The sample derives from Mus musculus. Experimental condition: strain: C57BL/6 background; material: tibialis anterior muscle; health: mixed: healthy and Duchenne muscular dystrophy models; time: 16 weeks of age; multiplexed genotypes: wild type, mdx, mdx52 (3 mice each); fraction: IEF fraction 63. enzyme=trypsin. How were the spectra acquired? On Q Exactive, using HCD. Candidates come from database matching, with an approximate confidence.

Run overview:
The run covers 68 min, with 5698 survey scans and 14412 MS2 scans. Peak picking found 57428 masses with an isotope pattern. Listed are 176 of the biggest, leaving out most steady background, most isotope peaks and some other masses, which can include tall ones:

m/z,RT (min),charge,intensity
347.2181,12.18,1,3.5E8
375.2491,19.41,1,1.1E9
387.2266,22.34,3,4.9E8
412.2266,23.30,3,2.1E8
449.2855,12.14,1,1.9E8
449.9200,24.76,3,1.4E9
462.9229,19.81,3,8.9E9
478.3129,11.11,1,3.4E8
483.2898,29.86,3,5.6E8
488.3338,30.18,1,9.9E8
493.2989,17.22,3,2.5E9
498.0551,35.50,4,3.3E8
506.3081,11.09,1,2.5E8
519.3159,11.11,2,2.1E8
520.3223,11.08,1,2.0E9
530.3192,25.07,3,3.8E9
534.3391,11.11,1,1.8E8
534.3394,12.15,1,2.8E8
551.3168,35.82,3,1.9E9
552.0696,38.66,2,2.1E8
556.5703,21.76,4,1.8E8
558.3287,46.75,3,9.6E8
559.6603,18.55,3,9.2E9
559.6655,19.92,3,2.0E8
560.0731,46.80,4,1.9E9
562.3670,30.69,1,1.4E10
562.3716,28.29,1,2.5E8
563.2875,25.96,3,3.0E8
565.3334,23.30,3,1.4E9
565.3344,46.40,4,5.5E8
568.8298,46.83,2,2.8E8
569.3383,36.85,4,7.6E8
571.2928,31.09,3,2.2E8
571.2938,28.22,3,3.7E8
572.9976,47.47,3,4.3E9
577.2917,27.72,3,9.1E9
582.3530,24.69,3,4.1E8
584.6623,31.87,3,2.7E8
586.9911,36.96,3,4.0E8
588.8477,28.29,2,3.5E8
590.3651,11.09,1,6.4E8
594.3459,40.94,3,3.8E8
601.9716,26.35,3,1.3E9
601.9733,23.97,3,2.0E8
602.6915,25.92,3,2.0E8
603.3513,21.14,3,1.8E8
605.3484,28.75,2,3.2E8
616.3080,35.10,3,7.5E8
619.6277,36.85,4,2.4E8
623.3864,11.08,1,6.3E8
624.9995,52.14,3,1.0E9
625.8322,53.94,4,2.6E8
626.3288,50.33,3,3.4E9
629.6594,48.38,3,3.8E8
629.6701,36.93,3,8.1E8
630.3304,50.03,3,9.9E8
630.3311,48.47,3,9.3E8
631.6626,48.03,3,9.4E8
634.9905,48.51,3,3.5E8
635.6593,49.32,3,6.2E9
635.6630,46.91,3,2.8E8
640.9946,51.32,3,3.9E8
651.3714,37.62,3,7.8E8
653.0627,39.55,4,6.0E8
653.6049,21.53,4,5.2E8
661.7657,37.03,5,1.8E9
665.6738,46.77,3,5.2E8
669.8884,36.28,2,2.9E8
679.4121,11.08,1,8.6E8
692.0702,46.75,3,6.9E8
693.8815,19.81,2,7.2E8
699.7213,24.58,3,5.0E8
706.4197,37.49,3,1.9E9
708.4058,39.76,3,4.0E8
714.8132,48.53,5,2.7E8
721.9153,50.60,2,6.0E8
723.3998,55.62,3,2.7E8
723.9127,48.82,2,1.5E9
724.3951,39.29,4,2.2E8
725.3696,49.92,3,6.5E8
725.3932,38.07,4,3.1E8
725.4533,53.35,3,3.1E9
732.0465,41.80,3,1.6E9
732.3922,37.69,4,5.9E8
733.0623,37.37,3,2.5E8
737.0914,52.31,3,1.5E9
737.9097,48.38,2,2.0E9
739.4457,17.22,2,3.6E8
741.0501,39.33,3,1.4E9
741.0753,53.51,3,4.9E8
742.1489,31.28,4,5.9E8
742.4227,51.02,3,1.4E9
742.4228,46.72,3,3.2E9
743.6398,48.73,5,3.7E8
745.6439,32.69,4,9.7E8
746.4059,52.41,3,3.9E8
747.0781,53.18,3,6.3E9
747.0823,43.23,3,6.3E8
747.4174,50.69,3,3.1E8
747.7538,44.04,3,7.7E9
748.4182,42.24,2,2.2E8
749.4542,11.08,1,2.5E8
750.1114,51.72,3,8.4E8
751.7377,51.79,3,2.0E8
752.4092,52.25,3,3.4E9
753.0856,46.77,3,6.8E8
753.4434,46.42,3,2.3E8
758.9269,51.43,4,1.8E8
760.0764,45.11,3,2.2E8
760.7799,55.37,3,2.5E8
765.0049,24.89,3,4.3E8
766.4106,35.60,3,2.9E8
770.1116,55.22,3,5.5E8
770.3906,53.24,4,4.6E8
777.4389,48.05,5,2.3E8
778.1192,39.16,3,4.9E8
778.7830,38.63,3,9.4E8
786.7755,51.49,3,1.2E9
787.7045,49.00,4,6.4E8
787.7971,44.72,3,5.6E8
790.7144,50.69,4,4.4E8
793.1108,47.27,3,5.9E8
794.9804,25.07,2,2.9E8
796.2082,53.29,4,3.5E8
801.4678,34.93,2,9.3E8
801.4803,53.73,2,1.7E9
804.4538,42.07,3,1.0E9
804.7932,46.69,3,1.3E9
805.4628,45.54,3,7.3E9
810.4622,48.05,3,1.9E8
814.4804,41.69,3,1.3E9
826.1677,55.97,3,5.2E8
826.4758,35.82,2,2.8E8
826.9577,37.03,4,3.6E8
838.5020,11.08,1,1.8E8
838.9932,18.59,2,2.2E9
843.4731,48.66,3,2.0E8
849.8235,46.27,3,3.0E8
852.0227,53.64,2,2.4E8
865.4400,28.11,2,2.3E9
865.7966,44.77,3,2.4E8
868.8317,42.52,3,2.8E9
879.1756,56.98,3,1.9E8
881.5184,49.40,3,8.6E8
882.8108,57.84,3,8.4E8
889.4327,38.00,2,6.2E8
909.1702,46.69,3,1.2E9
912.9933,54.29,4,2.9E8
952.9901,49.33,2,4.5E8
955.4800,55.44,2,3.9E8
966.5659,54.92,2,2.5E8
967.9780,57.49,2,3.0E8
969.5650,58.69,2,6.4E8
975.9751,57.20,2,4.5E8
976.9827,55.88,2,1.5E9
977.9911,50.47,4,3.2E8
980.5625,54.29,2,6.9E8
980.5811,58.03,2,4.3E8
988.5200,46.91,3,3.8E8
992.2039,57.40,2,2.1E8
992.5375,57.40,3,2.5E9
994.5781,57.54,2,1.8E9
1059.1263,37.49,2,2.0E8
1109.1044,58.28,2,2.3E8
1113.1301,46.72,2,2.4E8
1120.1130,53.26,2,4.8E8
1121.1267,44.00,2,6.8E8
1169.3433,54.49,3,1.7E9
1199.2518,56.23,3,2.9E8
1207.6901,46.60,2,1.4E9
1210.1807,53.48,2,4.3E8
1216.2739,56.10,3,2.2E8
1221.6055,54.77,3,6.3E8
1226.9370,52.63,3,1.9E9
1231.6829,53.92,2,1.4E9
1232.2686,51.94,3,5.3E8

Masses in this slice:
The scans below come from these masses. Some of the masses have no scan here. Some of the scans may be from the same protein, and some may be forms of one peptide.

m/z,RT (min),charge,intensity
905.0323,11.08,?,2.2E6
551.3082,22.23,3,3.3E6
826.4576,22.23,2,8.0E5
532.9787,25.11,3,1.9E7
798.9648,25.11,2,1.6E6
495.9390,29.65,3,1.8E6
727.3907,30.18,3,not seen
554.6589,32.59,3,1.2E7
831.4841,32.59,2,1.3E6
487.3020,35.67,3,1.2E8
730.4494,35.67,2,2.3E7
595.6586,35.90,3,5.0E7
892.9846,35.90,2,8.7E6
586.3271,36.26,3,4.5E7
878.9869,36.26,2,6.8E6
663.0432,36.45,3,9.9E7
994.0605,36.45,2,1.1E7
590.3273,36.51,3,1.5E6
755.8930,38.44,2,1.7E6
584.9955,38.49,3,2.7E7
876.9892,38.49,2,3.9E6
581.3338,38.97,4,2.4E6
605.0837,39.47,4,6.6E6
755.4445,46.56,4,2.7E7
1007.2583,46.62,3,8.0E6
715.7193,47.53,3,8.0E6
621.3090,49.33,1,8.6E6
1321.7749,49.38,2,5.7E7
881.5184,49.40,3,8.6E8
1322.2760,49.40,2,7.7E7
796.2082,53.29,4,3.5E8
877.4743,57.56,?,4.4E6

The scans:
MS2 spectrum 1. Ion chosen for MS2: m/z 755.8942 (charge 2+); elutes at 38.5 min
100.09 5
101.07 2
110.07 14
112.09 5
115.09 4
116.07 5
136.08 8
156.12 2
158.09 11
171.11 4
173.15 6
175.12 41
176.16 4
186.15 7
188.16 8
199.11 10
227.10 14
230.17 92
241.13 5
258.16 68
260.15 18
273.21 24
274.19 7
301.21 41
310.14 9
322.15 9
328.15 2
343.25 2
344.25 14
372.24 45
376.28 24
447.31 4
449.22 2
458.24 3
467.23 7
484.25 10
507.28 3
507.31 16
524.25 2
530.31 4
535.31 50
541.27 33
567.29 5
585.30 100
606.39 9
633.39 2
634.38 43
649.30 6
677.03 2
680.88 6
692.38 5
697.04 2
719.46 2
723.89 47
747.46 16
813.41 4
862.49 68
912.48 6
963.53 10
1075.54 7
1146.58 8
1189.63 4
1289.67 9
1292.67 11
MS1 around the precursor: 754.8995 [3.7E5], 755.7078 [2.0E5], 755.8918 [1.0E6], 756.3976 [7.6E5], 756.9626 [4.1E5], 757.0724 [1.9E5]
Interpreted peaks: y1 = 175.12; y2 = 322.15; y5 = 649.30; b1 = 301.21; b2 = 372.24; b3 = 535.31; b4 = 634.38; b5 = 747.46; b6 = 862.49; b7 = 963.53; b9 = 1189.63; y1-NH3 = 158.09; y2-CH4SO = 258.16; y4-CH4SO = 484.25; y5-CH4SO = 585.30; y7-CH4SO = 813.41; y8-CH4SO = 912.48; y9-CH4SO = 1075.54; y10-CH4SO = 1146.58; a1 = 273.21; a2 = 344.25; a3 = 507.31; a4 = 606.39; a5 = 719.46; precursor-CH4SO 2+ = 723.89; int TPE-H2O = 310.14; int TPE = 328.15; Imm-R-NH3 = 112.09; Imm-Y = 136.08; whole tag = 230.17
Ranking:
1) [TMT6plex]-AAYVLDTPEM[Oxidation]R - confident
From: Nebulin (Neb, A0A571BF58)

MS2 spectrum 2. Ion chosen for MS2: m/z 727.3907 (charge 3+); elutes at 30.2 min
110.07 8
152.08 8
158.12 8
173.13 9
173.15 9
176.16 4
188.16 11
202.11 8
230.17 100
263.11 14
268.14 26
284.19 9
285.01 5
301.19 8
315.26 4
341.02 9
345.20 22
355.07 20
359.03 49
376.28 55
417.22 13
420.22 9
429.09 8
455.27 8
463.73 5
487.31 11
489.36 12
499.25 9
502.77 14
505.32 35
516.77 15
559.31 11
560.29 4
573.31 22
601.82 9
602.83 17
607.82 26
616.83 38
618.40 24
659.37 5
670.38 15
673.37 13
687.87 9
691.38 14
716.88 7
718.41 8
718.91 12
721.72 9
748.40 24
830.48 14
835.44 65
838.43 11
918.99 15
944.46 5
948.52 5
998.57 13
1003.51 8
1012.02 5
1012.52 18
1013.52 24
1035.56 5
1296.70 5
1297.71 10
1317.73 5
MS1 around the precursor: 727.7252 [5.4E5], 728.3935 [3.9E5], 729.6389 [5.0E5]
Interpreted peaks: y1 = 376.28; y2 = 505.32; y4 = 691.38; y5 = 748.40; y6 = 835.44; y7 = 948.52; y8 = 1035.56; b1 = 345.20; b3 = 560.29; b8 2+ = 516.77; b9 2+ = 573.31; b10 2+ = 616.83; b11 2+ = 673.37; b12 2+ = 716.88; b15 2+ = 838.43; y2-H2O = 487.31; y10-NH3 2+ = 601.82; b7-NH3 = 944.46; b10-H2O 2+ = 607.82; precursor-NH3 3+ = 721.72; whole tag = 230.17
Ranking:
1) [TMT6plex]-DQSRSASALSISGGEEK[TMT6plex] - confident
From: Nebulin (Neb, A0A571BF58)

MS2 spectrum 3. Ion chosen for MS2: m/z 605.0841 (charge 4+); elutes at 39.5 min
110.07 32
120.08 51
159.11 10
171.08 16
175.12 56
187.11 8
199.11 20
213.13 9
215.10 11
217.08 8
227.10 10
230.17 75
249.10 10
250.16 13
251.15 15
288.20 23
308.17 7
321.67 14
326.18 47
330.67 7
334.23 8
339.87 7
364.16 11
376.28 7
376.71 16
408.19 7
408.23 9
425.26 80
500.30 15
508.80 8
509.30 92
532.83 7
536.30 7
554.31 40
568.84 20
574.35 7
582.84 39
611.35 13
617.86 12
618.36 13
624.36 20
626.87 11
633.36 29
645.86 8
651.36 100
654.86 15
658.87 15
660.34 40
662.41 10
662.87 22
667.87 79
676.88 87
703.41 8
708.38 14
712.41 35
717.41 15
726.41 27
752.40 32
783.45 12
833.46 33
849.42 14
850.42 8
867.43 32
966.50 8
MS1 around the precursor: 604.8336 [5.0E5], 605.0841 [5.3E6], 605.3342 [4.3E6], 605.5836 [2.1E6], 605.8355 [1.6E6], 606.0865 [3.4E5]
Interpreted peaks: y1 = 175.12; y2 = 288.20; y3 = 425.26; y3 2+ = 213.13; y4 = 554.31; y5 = 651.36; y5 2+ = 326.18; y6 = 752.40; y6 2+ = 376.71; y7 = 867.43; y8 = 966.50; b3 = 660.34; b3 2+ = 330.67; b4 2+ = 509.30; b4 3+ = 339.87; b5 2+ = 582.84; b6 2+ = 633.36; b7 2+ = 676.88; b8 2+ = 726.41; b10 2+ = 833.46; y3-NH3 = 408.23; y4-H2O = 536.30; y7-H2O = 849.42; b3-H2O 2+ = 321.67; b4-H2O 2+ = 500.30; b6-H2O 2+ = 624.36; b7-H2O 2+ = 667.87; b8-H2O 2+ = 717.41; int SV-CO = 159.11; int SV = 187.11; int TP = 199.11; int VD = 215.10; int DT = 217.08; int PE = 227.10; int HL = 251.15; int PEH = 364.16; Imm-H = 110.07; Imm-F = 120.08; whole tag = 230.17
Ranking:
1) [TMT6plex]-SK[Succinyl]DK[TMT6plex]FTSVVDTPEHLR - fairly confident
From: Nebulin (Neb, A0A571BF58)

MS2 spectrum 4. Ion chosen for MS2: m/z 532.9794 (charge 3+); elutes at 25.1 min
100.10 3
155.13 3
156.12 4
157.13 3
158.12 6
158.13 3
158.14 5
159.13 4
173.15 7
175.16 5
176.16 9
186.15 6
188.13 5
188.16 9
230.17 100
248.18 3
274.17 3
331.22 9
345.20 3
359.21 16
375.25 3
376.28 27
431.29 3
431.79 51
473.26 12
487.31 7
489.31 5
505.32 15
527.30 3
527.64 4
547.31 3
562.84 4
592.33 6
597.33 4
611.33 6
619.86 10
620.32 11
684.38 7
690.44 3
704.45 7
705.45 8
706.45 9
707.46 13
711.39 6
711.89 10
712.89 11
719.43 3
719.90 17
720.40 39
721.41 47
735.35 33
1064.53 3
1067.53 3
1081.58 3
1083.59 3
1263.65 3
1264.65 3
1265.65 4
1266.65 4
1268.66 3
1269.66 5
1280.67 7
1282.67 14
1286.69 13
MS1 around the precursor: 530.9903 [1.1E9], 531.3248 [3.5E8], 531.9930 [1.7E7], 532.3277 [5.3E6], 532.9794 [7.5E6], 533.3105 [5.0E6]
Interpreted peaks: y1 = 376.28; y2 = 505.32; y3 2+ = 431.79; y4 2+ = 489.31; y5 2+ = 562.84; y6 2+ = 619.86; b1 = 359.21; b2 = 473.26; b3 = 620.32; b4 = 735.35; b6 2+ = 611.33; y2-H2O = 487.31; a1 = 331.22; a3 = 592.33; precursor-NH3 3+ = 527.30; whole tag = 230.17; precursor-NH3 3+ 13C = 527.64
Ranking:
1) [TMT6plex]-ENFDK[TMT6plex]EK[TMT6plex] - confident
From: Nebulin (Neb, A0A571BF58)

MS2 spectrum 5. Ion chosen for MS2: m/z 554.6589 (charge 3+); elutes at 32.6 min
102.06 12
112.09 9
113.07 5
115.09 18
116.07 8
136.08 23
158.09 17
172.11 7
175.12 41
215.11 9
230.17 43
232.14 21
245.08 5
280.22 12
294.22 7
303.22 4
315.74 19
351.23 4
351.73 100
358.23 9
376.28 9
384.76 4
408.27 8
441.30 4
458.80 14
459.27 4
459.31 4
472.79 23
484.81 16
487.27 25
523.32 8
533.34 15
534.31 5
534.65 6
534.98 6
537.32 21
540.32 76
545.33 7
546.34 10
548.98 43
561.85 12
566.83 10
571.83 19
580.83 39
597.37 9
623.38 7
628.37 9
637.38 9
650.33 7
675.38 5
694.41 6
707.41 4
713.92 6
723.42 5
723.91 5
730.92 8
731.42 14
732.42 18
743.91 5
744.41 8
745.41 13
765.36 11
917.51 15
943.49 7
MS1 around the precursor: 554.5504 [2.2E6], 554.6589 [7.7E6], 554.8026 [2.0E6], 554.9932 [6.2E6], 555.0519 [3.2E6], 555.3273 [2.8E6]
Interpreted peaks: y1 = 175.12; y2 = 232.14; b1 2+ = 294.22; b2 2+ = 351.73; b3 2+ = 408.27; b4 2+ = 472.79; b5 2+ = 537.32; b6 2+ = 580.83; b7 2+ = 637.38; y1-NH3 = 158.09; y2-NH3 = 215.11; b6-H2O 2+ = 571.83; b7-H2O 2+ = 628.37; Imm-E = 102.06; Imm-R-NH3 = 112.09; whole tag = 230.17
Ranking:
1) [TMT6plex]-K[TMT6plex]DLEESIRGR at M+1 - fairly confident
From: Nebulin (Neb, A0A571BF58)

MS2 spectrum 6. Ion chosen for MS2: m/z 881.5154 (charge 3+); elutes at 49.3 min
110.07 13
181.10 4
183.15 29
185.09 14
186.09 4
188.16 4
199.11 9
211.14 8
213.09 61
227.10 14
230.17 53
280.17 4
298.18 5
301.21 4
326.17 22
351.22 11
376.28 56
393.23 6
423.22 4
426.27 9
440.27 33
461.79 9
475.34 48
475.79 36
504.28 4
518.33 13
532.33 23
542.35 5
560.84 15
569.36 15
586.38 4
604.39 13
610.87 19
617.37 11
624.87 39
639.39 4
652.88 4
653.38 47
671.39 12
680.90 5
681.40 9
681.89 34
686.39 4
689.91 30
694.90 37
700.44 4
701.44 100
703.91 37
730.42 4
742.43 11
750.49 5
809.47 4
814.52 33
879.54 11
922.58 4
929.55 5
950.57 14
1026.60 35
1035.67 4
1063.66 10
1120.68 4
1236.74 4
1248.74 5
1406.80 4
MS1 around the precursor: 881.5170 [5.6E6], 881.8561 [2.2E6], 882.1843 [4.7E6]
Interpreted peaks: y1 = 376.28; y2 = 475.34; y3 = 604.39; y4 = 701.44; y4 2+ = 351.22; y5 = 814.52; y6 = 929.55; y7 = 1026.60; y9 = 1236.74; b1 = 393.23; b2 = 750.49; b3 = 879.54; b3 2+ = 440.27; b4 = 950.57; b4 2+ = 475.79; b5 = 1063.66; b5 2+ = 532.33; b6 = 1120.68; b6 2+ = 560.84; b7 = 1248.74; b7 2+ = 624.87; b8 2+ = 653.38; b9 = 1406.80; b9 2+ = 703.91; y3-H2O = 586.38; b9-H2O 2+ = 694.90; a4 = 922.58; a5 = 1035.67; int TP-H2O = 181.10; int PI-CO = 183.15; int PD-CO = 185.09; int GQ = 186.09; int TP = 199.11; int PI = 211.14; int PD = 213.09; int PE = 227.10; int IPD = 326.17; int PIPD = 423.22; whole tag = 230.17
Ranking:
1) [TMT6plex]-YK[TMT6plex]EAIGQGTPIPDLPEVK[TMT6plex] - confident
From: Nebulin (Neb, A0A571BF58)

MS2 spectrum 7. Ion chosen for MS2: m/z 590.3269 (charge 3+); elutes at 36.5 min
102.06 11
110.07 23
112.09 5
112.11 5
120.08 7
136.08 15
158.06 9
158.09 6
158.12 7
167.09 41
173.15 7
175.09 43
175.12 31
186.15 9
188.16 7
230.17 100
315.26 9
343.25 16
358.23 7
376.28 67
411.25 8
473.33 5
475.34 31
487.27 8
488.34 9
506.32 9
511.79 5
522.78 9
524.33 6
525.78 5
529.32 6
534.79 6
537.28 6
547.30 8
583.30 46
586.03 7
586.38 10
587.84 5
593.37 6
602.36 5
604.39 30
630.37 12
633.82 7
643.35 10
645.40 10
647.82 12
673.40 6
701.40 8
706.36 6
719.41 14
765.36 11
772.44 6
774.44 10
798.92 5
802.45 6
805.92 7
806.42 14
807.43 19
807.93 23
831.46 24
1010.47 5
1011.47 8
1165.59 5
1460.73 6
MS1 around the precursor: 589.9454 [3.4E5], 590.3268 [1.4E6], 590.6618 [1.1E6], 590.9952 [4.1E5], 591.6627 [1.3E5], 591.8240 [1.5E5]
Interpreted peaks: y1 = 376.28; y2 = 475.34; y3 = 604.39; y4 = 719.41; b1 = 343.25; b2 = 506.32; b6 2+ = 525.78; b7 = 1165.59; b7 2+ = 583.30; b8 2+ = 647.82; y3-H2O = 586.38; y4-H2O = 701.40; b3-NH3 = 645.40; b4-NH3 = 774.44; b5-NH3 = 831.46; a1 = 315.26; Imm-E = 102.06; Imm-R-NH3 = 112.09; Imm-Y = 136.08; whole tag = 230.17
Ranking:
1) [TMT6plex]-LYREGW[Oxidation]DEVK[TMT6plex] - leaning
From: Nebulin (Neb, A0A571BF58), if the peptide is right

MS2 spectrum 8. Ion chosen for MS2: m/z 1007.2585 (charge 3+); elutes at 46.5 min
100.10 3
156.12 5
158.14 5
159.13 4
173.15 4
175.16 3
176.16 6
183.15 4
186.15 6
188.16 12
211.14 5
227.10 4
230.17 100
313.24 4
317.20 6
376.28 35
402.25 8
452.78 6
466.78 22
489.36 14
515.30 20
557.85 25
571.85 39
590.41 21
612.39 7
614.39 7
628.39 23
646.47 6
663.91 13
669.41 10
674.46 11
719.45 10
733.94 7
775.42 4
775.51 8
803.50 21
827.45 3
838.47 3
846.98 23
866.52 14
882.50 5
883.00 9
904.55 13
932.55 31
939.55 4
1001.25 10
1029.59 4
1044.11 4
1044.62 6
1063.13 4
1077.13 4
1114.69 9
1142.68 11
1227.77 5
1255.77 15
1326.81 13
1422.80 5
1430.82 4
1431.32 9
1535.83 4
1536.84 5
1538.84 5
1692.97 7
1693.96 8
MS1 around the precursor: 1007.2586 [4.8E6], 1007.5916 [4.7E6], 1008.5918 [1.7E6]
Interpreted peaks: y1 = 376.28; y2 = 489.36; y3 = 590.41; y4 = 719.45; y5 = 866.52; y6 2+ = 612.39; y7 2+ = 669.41; y8 2+ = 733.94; y10 = 1692.97; y10 2+ = 846.98; y11 2+ = 882.50; y14 2+ = 1044.11; b1 = 317.20; b2 = 674.46; b3 = 803.50; b3 2+ = 402.25; b4 = 932.55; b4 2+ = 466.78; b5 = 1029.59; b5 2+ = 515.30; b6 = 1142.68; b6 2+ = 571.85; b7 = 1255.77; b7 2+ = 628.39; b8 = 1326.81; b8 2+ = 663.91; b13 2+ = 1077.13; y10-NH3 2+ = 838.47; a2 = 646.47; a3 = 775.51; a4 = 904.55; a6 = 1114.69; a7 = 1227.77; precursor-NH3 3+ = 1001.25; int PL-CO = 183.15; int PL = 211.14; int EP = 227.10; int PEENK[TMT6plex] = 827.45; whole tag = 230.17; y11 2+ 13C = 883.00; y14 2+ 13C = 1044.62; y10 13C = 1693.96
Ranking:
1) [TMT6plex]-SK[TMT6plex]EEPLLAPEENK[TMT6plex]FETLK[TMT6plex] at M+1 - confident
From: Protein phosphatase 1 regulatory subunit 3A (Ppp1r3a, Q99MR9)

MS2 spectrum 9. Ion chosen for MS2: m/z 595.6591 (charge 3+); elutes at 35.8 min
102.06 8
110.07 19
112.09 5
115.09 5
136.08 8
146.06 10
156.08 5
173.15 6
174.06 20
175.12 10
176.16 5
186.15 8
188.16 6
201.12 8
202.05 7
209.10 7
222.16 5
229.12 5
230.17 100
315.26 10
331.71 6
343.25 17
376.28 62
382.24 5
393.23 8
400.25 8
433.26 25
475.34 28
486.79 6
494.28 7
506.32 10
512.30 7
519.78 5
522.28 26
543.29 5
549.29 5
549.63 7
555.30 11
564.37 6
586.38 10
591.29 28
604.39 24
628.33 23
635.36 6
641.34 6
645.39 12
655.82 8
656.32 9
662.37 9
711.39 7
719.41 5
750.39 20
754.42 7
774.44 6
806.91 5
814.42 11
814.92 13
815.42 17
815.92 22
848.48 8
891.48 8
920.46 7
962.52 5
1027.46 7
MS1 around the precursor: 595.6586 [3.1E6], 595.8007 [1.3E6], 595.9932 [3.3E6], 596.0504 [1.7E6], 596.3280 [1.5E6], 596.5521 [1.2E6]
Interpreted peaks: y1 = 376.28; y2 = 475.34; y3 = 604.39; y4 = 719.41; b1 = 343.25; b2 = 506.32; b3 2+ = 331.71; b5 = 848.48; b7 2+ = 591.29; b8 2+ = 655.82; y3-H2O = 586.38; y5-NH3 = 920.46; b3-NH3 = 645.39; b4-NH3 = 774.44; a1 = 315.26; Imm-E = 102.06; Imm-R-NH3 = 112.09; Imm-Y = 136.08; whole tag = 230.17; b8 2+ 13C = 656.32
Ranking:
1) [TMT6plex]-LYREGW[Dioxidation]DEVK[TMT6plex] - fairly confident
From: Nebulin (Neb, A0A571BF58)

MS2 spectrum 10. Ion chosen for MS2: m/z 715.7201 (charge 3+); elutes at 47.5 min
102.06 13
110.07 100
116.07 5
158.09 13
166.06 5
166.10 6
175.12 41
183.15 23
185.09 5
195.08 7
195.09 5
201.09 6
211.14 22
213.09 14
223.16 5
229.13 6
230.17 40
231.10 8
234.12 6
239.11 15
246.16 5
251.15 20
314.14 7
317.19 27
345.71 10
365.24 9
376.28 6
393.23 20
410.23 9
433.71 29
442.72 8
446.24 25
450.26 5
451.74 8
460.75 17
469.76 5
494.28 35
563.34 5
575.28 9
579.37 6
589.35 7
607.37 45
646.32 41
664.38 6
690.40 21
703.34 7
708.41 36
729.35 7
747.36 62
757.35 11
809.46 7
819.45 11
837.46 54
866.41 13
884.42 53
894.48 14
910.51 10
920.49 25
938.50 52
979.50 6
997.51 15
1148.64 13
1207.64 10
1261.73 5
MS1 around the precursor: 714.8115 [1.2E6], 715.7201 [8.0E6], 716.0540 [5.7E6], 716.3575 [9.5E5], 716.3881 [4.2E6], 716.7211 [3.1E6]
Interpreted peaks: y1 = 175.12; y2 = 246.16; y3 = 317.19; y4 = 446.24; y5 = 575.28; y6 = 646.32; y7 = 747.36; y8 = 884.42; y8 2+ = 442.72; y9 = 997.51; y11 = 1207.64; b1 = 393.23; b2 = 494.28; b3 = 607.37; b4 = 708.41; b5 = 837.46; b6 = 938.50; b8 = 1148.64; b9 = 1261.73; y1-NH3 = 158.09; y2-NH3 = 229.13; y7-H2O = 729.35; y8-H2O = 866.41; y8-H2O 2+ = 433.71; y9-H2O = 979.50; b3-H2O = 589.35; b4-H2O = 690.40; b5-H2O = 819.45; b6-H2O = 920.49; a1 = 365.24; a3 = 579.37; a5 = 809.46; a6 = 910.51; int PL-CO = 183.15; int AQ[Deamidated] = 201.09; int PL = 211.14; int TE-H2O = 213.09; int LH-CO = 223.16; int TE = 231.10; int HT = 239.11; int LH = 251.15; Imm-E = 102.06; Imm-H = 110.07; whole tag = 230.17
Ranking:
1) [TMT6plex]-YTLTETPLLHTAQ[Deamidated]EAAR - confident
From: Nebulin (Neb, A0A571BF58)

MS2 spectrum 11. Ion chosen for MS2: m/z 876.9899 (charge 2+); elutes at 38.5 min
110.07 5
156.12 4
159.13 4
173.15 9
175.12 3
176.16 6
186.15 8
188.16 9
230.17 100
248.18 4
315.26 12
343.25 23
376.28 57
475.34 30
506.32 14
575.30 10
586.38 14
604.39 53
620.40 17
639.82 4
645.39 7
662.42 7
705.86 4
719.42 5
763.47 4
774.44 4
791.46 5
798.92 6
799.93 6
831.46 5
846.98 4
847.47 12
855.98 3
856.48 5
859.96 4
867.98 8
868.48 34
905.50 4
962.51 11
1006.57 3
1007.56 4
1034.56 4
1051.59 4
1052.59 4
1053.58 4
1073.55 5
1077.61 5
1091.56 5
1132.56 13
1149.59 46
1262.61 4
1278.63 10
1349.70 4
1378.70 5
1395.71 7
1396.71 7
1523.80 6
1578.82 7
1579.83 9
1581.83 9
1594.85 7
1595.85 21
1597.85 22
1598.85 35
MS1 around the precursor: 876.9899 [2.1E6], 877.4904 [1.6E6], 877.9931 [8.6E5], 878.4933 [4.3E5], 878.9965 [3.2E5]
Against scan 9, the neutral mass is about 31.99 Da lighter. Recurring here: scan 9's b1, b2, y1, y2, y3 and y4. Moved by the same mass, divided by the ion's charge: scan 9's b7 2+ to 575.30, b8 2+ to 639.82.
Interpreted peaks: y1 = 376.28; y2 = 475.34; y3 = 604.39; y4 = 719.42; y5 = 905.50; y6 = 962.51; y7 = 1091.56; y9 2+ = 705.86; b1 = 343.25; b2 = 506.32; b3 = 662.42; b4 = 791.46; b6 = 1034.56; b7 = 1149.59; b7 2+ = 575.30; b8 = 1278.63; b8 2+ = 639.82; y3-H2O = 586.38; y7-H2O = 1073.55; b3-NH3 = 645.39; b4-NH3 = 774.44; b5-NH3 = 831.46; b7-NH3 = 1132.56; a1 = 315.26; a4 = 763.47; a6 = 1006.57; precursor-H2O 2+ = 867.98; precursor-NH3 2+ = 868.48; whole tag = 230.17
Ranking:
1) [TMT6plex]-LYREGWDEVK[TMT6plex] - confident
From: Nebulin (Neb, A0A571BF58)

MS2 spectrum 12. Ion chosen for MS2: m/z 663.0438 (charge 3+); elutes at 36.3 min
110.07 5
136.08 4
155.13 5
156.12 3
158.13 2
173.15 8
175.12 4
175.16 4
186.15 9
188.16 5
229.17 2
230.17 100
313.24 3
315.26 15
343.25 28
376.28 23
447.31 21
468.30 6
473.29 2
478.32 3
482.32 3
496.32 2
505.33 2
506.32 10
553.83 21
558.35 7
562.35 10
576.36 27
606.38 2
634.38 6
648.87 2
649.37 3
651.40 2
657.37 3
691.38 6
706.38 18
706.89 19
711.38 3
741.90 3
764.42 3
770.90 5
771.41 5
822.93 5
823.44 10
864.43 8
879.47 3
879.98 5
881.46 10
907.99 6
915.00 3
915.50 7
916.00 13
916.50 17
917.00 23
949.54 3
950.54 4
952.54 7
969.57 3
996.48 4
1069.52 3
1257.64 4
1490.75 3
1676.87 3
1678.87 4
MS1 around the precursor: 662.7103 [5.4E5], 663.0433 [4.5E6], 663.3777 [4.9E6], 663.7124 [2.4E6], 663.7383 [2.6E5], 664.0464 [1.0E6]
Interpreted peaks: y1 = 376.28; y2 = 447.31; y3 = 576.36; y4 = 691.38; y5 = 881.46; y6 = 996.48; y9 2+ = 822.93; b1 = 343.25; b2 = 506.32; b3 = 634.38; b4 2+ = 496.32; b5 2+ = 553.83; b6 2+ = 648.87; b7 2+ = 706.38; b8 2+ = 770.90; y3-H2O = 558.35; y5-NH3 = 864.43; a1 = 315.26; a2 = 478.32; a3 = 606.38; precursor-NH3 3+ = 657.37; int K[TMT6plex]D = 473.29; int YQK[TMT6plex]D = 764.42; Imm-Y = 136.08; whole tag = 230.17; b6 2+ 13C = 649.37; b7 2+ 13C = 706.89; b8 2+ 13C = 771.41; y9 2+ 13C = 823.44
Ranking:
1) [TMT6plex]-LYQK[TMT6plex]DW[Trp->Kynurenin]DEAK[TMT6plex] - fairly confident
From: Nebulin (Neb, A0A571BF58)

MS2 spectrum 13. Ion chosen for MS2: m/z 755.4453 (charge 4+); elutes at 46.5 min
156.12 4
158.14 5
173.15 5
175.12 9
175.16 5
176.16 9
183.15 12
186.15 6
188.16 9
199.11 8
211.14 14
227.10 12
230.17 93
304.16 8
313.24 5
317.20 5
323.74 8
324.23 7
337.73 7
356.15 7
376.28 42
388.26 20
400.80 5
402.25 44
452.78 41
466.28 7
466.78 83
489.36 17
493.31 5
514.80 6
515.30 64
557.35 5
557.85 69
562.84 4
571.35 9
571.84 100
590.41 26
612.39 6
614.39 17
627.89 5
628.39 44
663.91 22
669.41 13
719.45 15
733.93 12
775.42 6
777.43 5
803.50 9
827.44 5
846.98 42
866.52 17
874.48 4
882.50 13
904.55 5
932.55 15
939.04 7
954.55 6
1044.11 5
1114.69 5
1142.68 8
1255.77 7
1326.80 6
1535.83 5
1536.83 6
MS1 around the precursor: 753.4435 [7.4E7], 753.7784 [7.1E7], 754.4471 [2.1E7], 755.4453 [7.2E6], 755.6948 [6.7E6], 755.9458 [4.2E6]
Interpreted peaks: y1 = 376.28; y2 = 489.36; y3 = 590.41; y4 = 719.45; y5 = 866.52; y6 2+ = 612.39; y7 2+ = 669.41; y8 2+ = 733.93; y10 2+ = 846.98; y11 2+ = 882.50; y12 2+ = 939.04; y14 2+ = 1044.11; b1 = 317.20; b2 2+ = 337.73; b3 = 803.50; b3 2+ = 402.25; b4 = 932.55; b4 2+ = 466.78; b5 2+ = 515.30; b6 = 1142.68; b6 2+ = 571.84; b7 = 1255.77; b7 2+ = 628.39; b8 = 1326.80; b8 2+ = 663.91; b6-H2O 2+ = 562.84; a4 = 904.55; a6 = 1114.69; int PL-CO = 183.15; int EP-CO = 199.11; int PL = 211.14; int EP = 227.10; int PLL = 324.23; int EEP = 356.15; int PEENK[TMT6plex] = 827.44; whole tag = 230.17
Ranking:
1) [TMT6plex]-SK[TMT6plex]EEPLLAPEENK[TMT6plex]FETLK[TMT6plex] - confident
From: Protein phosphatase 1 regulatory subunit 3A (Ppp1r3a, Q99MR9)

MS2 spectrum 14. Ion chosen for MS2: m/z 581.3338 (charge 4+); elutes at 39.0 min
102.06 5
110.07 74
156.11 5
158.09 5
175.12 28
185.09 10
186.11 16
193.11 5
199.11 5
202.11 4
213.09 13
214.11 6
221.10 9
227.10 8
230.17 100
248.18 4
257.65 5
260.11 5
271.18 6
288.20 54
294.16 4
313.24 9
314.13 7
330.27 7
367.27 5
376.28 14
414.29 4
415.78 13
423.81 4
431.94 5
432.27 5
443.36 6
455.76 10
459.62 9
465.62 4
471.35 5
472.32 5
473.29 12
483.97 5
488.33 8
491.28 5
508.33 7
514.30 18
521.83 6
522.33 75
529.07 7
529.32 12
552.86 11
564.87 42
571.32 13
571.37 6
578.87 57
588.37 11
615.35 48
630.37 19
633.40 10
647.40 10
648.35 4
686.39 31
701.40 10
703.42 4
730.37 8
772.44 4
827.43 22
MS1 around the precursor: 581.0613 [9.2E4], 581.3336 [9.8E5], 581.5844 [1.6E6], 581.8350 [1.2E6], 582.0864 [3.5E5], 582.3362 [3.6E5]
Interpreted peaks: y1 = 175.12; y2 = 288.20; y4 = 514.30; y4 2+ = 257.65; y5 = 615.35; y6 = 730.37; y7 = 827.43; b2 = 571.37; b3 = 686.39; b4 2+ = 522.33; b5 2+ = 578.87; b6 2+ = 647.40; b6 3+ = 431.94; b7 3+ = 465.62; y1-NH3 = 158.09; y2-NH3 = 271.18; int PD-CO = 185.09; int TP = 199.11; int PD = 213.09; int PE = 227.10; int TPD = 314.13; int K[TMT6plex]I-CO = 443.36; int K[TMT6plex]I = 471.35; int DK[TMT6plex] = 473.29; int K[Succinyl]DK[TMT6plex] = 701.40; Imm-E = 102.06; Imm-H = 110.07; whole tag = 230.17; b6 3+ 13C = 432.27
Ranking:
1) [TMT6plex]-LK[Succinyl]DK[TMT6plex]IHTTPDTPEIR - fairly confident
From: Nebulin (Neb, A0A571BF58)

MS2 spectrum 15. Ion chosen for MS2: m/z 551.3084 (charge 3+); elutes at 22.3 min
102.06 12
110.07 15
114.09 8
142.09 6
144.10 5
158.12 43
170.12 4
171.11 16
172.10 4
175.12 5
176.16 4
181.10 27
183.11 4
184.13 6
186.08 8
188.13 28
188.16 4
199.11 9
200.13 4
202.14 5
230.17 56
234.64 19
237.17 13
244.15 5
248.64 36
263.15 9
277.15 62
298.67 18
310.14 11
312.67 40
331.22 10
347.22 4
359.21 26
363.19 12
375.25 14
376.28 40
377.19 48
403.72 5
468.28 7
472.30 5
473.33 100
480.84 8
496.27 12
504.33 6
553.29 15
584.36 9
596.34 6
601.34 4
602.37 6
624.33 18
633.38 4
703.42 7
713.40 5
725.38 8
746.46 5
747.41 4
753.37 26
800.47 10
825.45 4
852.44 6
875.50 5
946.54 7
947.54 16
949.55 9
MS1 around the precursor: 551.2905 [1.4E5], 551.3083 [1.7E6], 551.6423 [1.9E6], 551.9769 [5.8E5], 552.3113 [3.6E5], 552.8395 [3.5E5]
Interpreted peaks: y1 = 376.28; y2 = 473.33; y2 2+ = 237.17; y3 = 602.37; y4 = 703.42; y5 = 800.47; b1 = 359.21; b2 = 496.27; b2 2+ = 248.64; b3 = 553.29; b3 2+ = 277.15; b4 = 624.33; b4 2+ = 312.67; b5 = 753.37; b5 2+ = 377.19; b6 = 852.44; y3-H2O = 584.36; a1 = 331.22; a2 = 468.28; a4 = 596.34; a5 = 725.38; int PT-CO = 171.11; int PT-H2O = 181.10; int PT = 199.11; Imm-E = 102.06; Imm-H = 110.07; whole tag = 230.17
Ranking:
1) [TMT6plex]-EHGAEVPTEPK[TMT6plex] - confident
From: EH domain-binding protein 1-like protein 1 (Ehbp1l1, Q99MS7)

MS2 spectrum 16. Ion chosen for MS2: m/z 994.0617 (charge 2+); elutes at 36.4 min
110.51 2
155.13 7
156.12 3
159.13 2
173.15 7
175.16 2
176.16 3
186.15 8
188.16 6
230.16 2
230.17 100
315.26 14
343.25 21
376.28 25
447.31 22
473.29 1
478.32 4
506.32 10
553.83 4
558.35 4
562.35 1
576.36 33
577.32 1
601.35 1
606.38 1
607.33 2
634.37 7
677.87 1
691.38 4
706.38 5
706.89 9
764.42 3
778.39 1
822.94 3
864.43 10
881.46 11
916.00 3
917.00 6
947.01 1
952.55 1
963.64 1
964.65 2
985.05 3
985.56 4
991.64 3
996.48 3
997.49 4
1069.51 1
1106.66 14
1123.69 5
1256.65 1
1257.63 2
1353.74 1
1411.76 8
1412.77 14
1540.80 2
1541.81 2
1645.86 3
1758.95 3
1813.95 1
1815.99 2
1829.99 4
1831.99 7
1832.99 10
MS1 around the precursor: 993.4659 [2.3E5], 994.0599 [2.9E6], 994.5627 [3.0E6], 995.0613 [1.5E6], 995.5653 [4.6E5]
Same neutral mass as scan 12, at another charge and at about the same time. Shared peaks include scan 12's b7 2+, y1, y2, y3, y4, y5, y6 and y9 2+.
Interpreted peaks: y1 = 376.28; y2 = 447.31; y3 = 576.36; y4 = 691.38; y5 = 881.46; y6 = 996.48; y7 = 1353.74; y9 2+ = 822.94; b1 = 343.25; b2 = 506.32; b3 = 634.37; b4 = 991.64; b5 = 1106.66; b5 2+ = 553.83; b7 = 1411.76; b7 2+ = 706.38; b8 = 1540.80; y3-H2O = 558.35; y5-NH3 = 864.43; a1 = 315.26; a2 = 478.32; a3 = 606.38; a4 = 963.64; precursor-H2O 2+ = 985.05; precursor-NH3 2+ = 985.56; int K[TMT6plex]D = 473.29; int QK[TMT6plex]D = 601.35; int YQK[TMT6plex]D = 764.42; int K[TMT6plex]DW[Trp->Kynurenin]D = 778.39; whole tag = 230.17; a4 13C = 964.65; b8 13C = 1541.81
Ranking:
1) [TMT6plex]-LYQK[TMT6plex]DW[Trp->Kynurenin]DEAK[TMT6plex] - fairly confident
From: Nebulin (Neb, A0A571BF58)

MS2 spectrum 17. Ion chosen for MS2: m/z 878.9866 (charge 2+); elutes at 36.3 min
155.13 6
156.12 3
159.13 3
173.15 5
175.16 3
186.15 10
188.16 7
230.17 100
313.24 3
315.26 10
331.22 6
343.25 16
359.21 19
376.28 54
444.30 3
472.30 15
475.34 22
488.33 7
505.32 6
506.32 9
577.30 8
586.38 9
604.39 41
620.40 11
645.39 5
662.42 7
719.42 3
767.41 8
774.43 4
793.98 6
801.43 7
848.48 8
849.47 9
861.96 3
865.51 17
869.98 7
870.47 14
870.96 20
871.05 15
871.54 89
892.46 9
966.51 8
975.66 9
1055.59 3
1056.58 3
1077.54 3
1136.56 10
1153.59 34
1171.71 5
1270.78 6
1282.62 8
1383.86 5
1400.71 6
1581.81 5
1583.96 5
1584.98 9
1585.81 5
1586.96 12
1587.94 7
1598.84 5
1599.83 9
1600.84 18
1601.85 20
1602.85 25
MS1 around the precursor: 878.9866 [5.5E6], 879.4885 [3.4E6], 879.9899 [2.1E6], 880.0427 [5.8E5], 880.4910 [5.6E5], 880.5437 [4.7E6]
Relative to scan 11, the neutral mass is about 3.99 Da heavier. Shared peaks include scan 11's b1, b2, b3, y1, y2, y3 and y4. Shifted by that mass, divided by the ion's charge: that scan's b7 to 1153.59, b7 2+ to 577.30, b8 to 1282.62, y6 to 966.51.
Interpreted peaks: y1 = 376.28; y2 = 475.34; y3 = 604.39; y4 = 719.42; y6 = 966.51; b1 = 343.25; b2 = 506.32; b3 = 662.42; b5 = 848.48; b7 = 1153.59; b7 2+ = 577.30; b8 = 1282.62; y3-H2O = 586.38; y5-NH3 = 892.46; y7-H2O = 1077.54; b3-NH3 = 645.39; b4-NH3 = 774.43; b7-NH3 = 1136.56; a1 = 315.26; precursor-H2O 2+ = 869.98; precursor-NH3 2+ = 870.47; whole tag = 230.17
Ranking:
1) [TMT6plex]-LYREGW[Trp->Kynurenin]DEVK[TMT6plex] - fairly confident
From: Nebulin (Neb, A0A571BF58)

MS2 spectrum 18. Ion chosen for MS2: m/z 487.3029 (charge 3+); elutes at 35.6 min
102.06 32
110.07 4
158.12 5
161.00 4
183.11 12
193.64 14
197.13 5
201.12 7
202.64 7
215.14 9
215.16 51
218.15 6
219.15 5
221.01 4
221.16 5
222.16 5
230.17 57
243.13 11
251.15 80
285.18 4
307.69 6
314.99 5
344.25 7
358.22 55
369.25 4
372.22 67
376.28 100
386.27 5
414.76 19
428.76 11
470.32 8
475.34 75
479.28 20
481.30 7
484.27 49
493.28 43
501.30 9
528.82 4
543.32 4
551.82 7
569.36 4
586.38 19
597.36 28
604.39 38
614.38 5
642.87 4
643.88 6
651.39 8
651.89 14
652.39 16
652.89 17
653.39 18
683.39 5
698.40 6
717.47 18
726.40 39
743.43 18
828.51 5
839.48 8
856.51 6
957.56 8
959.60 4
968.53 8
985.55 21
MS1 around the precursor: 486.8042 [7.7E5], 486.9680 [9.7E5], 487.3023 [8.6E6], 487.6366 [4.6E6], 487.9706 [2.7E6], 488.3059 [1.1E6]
Interpreted peaks: y1 = 376.28; y2 = 475.34; y3 = 604.39; y4 = 717.47; y6 = 959.60; b1 = 386.27; b1 2+ = 193.64; b2 = 501.30; b2 2+ = 251.15; b3 = 614.38; b3 2+ = 307.69; b4 = 743.43; b4 2+ = 372.22; b5 = 856.51; b5 2+ = 428.76; b6 = 985.55; b6 2+ = 493.28; y3-H2O = 586.38; y7-H2O 2+ = 528.82; b2-NH3 = 484.27; b3-NH3 = 597.36; b4-NH3 = 726.40; b5-NH3 = 839.48; b6-NH3 = 968.53; a5 = 828.51; a6 = 957.56; precursor-H2O 3+ = 481.30; int LE-CO = 215.14; int LE = 243.13; Imm-E = 102.06; whole tag = 230.17
Ranking:
1) [TMT6plex]-RDLELEVK[TMT6plex] - confident
From: Nebulin (Neb, A0A571BF58)

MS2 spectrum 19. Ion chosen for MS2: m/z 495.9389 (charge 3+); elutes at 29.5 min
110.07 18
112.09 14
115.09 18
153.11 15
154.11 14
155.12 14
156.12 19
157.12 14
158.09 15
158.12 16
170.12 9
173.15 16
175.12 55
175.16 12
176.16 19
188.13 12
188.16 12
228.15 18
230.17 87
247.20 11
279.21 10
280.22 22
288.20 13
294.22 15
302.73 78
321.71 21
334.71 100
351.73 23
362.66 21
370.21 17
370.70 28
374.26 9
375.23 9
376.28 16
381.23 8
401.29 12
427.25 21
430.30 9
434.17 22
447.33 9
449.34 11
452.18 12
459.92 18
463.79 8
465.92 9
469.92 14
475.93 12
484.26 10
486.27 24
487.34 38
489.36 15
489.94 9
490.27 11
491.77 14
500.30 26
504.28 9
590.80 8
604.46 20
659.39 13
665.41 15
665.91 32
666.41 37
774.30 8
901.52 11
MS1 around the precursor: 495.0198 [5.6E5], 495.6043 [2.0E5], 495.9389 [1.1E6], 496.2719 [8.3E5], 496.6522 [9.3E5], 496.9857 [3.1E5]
Interpreted peaks: y1 = 175.12; y2 = 288.20; y3 = 375.23; y4 = 504.28; b1 2+ = 294.22; b2 2+ = 370.70; b3 2+ = 427.25; b4 2+ = 491.77; y1-NH3 = 158.09; y4-H2O = 486.27; b6-H2O 2+ = 590.80; precursor-H2O 3+ = 489.94; Imm-R-NH3 = 112.09; whole tag = 230.17; precursor-H2O 3+ 13C = 490.27
Ranking:
1) [TMT6plex]-K[TMT6plex]DLEESIR with a calcium ion in place of two protons (+37.947 Da) (unlocalised) - fairly confident
From: Nebulin (Neb, A0A571BF58)

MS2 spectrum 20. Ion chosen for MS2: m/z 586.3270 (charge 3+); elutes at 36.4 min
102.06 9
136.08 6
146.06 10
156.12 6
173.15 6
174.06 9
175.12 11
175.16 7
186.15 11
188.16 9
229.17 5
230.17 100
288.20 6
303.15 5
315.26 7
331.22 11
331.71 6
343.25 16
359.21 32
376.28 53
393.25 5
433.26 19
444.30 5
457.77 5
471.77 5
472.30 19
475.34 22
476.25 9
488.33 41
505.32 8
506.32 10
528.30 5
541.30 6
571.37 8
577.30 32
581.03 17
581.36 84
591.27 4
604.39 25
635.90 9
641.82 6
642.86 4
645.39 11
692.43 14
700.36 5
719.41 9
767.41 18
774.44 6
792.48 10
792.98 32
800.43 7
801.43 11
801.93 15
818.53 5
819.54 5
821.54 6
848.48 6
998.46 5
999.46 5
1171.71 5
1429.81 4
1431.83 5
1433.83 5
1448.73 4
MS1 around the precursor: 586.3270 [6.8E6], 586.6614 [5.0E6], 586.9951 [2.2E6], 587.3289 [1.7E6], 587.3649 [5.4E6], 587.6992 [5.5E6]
The same neutral mass as scan 17, in a different charge state and at about the same time. The peaks in common include scan 17's b1, b2, b5, b7 2+, y1, y2, y3 and y4.
Interpreted peaks: y1 = 376.28; y2 = 475.34; y3 = 604.39; y4 = 719.41; b1 = 343.25; b2 = 506.32; b3 2+ = 331.71; b5 = 848.48; b7 2+ = 577.30; b8 2+ = 641.82; b3-NH3 = 645.39; b4-NH3 = 774.44; a1 = 315.26; Imm-E = 102.06; Imm-Y = 136.08; whole tag = 230.17
Ranking:
1) [TMT6plex]-LYREGW[Trp->Kynurenin]DEVK[TMT6plex] - fairly confident
From: Nebulin (Neb, A0A571BF58)

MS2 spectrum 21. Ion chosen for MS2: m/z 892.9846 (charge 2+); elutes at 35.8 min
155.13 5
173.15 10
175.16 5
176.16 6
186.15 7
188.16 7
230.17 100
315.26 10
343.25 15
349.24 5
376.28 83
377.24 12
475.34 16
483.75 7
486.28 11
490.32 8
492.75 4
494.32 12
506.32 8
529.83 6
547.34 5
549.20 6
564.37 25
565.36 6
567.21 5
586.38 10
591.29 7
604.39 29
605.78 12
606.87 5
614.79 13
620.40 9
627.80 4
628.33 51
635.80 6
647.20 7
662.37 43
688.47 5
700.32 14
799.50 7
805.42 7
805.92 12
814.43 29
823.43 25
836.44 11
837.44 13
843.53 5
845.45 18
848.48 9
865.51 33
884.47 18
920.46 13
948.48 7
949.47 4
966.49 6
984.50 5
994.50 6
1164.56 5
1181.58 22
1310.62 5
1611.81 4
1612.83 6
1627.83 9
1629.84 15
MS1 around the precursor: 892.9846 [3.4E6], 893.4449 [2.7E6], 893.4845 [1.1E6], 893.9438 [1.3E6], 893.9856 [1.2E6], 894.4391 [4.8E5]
Same neutral mass as scan 9, in a different charge state and at about the same time. Recurring here: that scan's b1, b2, b5, b7 2+, y1, y2 and y3.
Interpreted peaks: y1 = 376.28; y2 = 475.34; y3 = 604.39; y6 = 994.50; b1 = 343.25; b2 = 506.32; b5 = 848.48; b7 = 1181.58; b7 2+ = 591.29; b8 = 1310.62; y3-H2O = 586.38; y5-NH3 = 920.46; b7-NH3 = 1164.56; a1 = 315.26; precursor-NH3 2+ = 884.47; whole tag = 230.17
Ranking:
1) [TMT6plex]-LYREGW[Dioxidation]DEVK[TMT6plex] - fairly confident
From: Nebulin (Neb, A0A571BF58)

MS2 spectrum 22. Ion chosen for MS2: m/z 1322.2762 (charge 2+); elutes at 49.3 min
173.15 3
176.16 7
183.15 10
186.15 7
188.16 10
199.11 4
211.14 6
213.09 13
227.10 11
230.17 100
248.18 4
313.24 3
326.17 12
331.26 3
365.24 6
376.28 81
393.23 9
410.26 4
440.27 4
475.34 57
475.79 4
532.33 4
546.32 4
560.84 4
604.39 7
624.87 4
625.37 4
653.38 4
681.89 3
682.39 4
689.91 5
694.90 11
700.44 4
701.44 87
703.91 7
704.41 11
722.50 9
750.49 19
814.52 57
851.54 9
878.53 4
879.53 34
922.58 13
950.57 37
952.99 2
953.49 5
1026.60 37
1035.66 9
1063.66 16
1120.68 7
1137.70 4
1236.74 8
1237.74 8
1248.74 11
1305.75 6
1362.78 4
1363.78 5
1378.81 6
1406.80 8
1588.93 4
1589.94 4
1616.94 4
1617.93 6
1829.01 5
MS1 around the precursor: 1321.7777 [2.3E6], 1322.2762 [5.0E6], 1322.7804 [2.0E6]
Interpreted peaks: y1 = 376.28; y2 = 475.34; y3 = 604.39; y4 = 701.44; y5 = 814.52; y7 = 1026.60; y9 = 1236.74; b1 = 393.23; b2 = 750.49; b3 = 879.53; b4 = 950.57; b5 = 1063.66; b6 = 1120.68; b7 = 1248.74; b8 = 1305.75; b9 = 1406.80; b9 2+ = 703.91; b11 = 1616.94; b13 = 1829.01; b9-H2O 2+ = 694.90; a1 = 365.24; a2 = 722.50; a3 = 851.54; a4 = 922.58; a5 = 1035.66; a9 = 1378.81; int PI-CO = 183.15; int TP = 199.11; int PI = 211.14; int PD = 213.09; int PE = 227.10; int IPD = 326.17; whole tag = 230.17; b9 2+ 13C = 704.41; y9 13C = 1237.74; b11 13C = 1617.93
Ranking:
1) [TMT6plex]-YK[TMT6plex]EAIGQGTPIPDLPEVK[TMT6plex] at M+1 - confident
From: Nebulin (Neb, A0A571BF58)

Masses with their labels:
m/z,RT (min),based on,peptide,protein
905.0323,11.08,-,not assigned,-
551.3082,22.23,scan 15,[TMT6plex]-EHGAEVPTEPK[TMT6plex],Ehbp1l1
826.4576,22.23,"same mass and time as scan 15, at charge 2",[TMT6plex]-EHGAEVPTEPK[TMT6plex],Ehbp1l1
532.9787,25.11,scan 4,[TMT6plex]-ENFDK[TMT6plex]EK[TMT6plex],Neb
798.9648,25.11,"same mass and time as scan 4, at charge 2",[TMT6plex]-ENFDK[TMT6plex]EK[TMT6plex],Neb
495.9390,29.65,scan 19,"[TMT6plex]-K[TMT6plex]DLEESIR, carrying a calcium ion in place of two protons (+37.947 Da) at an undetermined site",Neb
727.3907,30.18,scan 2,[TMT6plex]-DQSRSASALSISGGEEK[TMT6plex],Neb
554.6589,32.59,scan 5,[TMT6plex]-K[TMT6plex]DLEESIRGR at M+1,Neb
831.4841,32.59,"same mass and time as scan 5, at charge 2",[TMT6plex]-K[TMT6plex]DLEESIRGR at M+1,Neb
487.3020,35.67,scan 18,[TMT6plex]-RDLELEVK[TMT6plex],Neb
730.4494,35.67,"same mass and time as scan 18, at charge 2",[TMT6plex]-RDLELEVK[TMT6plex],Neb
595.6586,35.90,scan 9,[TMT6plex]-LYREGW[Dioxidation]DEVK[TMT6plex],Neb
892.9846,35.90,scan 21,[TMT6plex]-LYREGW[Dioxidation]DEVK[TMT6plex],Neb
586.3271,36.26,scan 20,[TMT6plex]-LYREGW[Trp->Kynurenin]DEVK[TMT6plex],Neb
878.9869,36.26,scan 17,[TMT6plex]-LYREGW[Trp->Kynurenin]DEVK[TMT6plex],Neb
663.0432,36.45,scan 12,[TMT6plex]-LYQK[TMT6plex]DW[Trp->Kynurenin]DEAK[TMT6plex],Neb
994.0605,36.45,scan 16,[TMT6plex]-LYQK[TMT6plex]DW[Trp->Kynurenin]DEAK[TMT6plex],Neb
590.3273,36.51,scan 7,[TMT6plex]-LYREGW[Oxidation]DEVK[TMT6plex] (uncertain),"Neb, if the peptide is right"
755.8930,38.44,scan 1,[TMT6plex]-AAYVLDTPEM[Oxidation]R,Neb
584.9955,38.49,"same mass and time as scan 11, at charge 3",[TMT6plex]-LYREGWDEVK[TMT6plex],Neb
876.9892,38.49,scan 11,[TMT6plex]-LYREGWDEVK[TMT6plex],Neb
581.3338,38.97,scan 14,[TMT6plex]-LK[Succinyl]DK[TMT6plex]IHTTPDTPEIR,Neb
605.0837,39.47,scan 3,[TMT6plex]-SK[Succinyl]DK[TMT6plex]FTSVVDTPEHLR,Neb
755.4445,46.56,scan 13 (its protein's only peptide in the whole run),[TMT6plex]-SK[TMT6plex]EEPLLAPEENK[TMT6plex]FETLK[TMT6plex],Ppp1r3a (rests on one peptide)
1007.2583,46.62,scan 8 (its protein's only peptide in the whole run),[TMT6plex]-SK[TMT6plex]EEPLLAPEENK[TMT6plex]FETLK[TMT6plex] at M+1,Ppp1r3a (rests on one peptide)
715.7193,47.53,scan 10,[TMT6plex]-YTLTETPLLHTAQ[Deamidated]EAAR,Neb
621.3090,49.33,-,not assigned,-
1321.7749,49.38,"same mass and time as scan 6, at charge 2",[TMT6plex]-YK[TMT6plex]EAIGQGTPIPDLPEVK[TMT6plex],Neb
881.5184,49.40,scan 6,[TMT6plex]-YK[TMT6plex]EAIGQGTPIPDLPEVK[TMT6plex],Neb
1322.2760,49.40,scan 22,[TMT6plex]-YK[TMT6plex]EAIGQGTPIPDLPEVK[TMT6plex] at M+1,Neb
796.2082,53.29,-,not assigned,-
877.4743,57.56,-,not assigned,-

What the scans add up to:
- Scans 1, 2, 3, 4, 5, 6, 9, 10, 11, 12, 14, 16, 17, 18, 19, 20, 21 and 22: 12 peptides of Nebulin (Neb, A0A571BF58). These scans cover residues 4210-4219, 4696-4705, 4915-4931, 5752-5766, 6207-6222, 6556-6562, 6735-6744, 6772-6779, 6944-6961, 7266-7276 and 7388-7404 of its 7523 residues. Scan 7 may belong here too.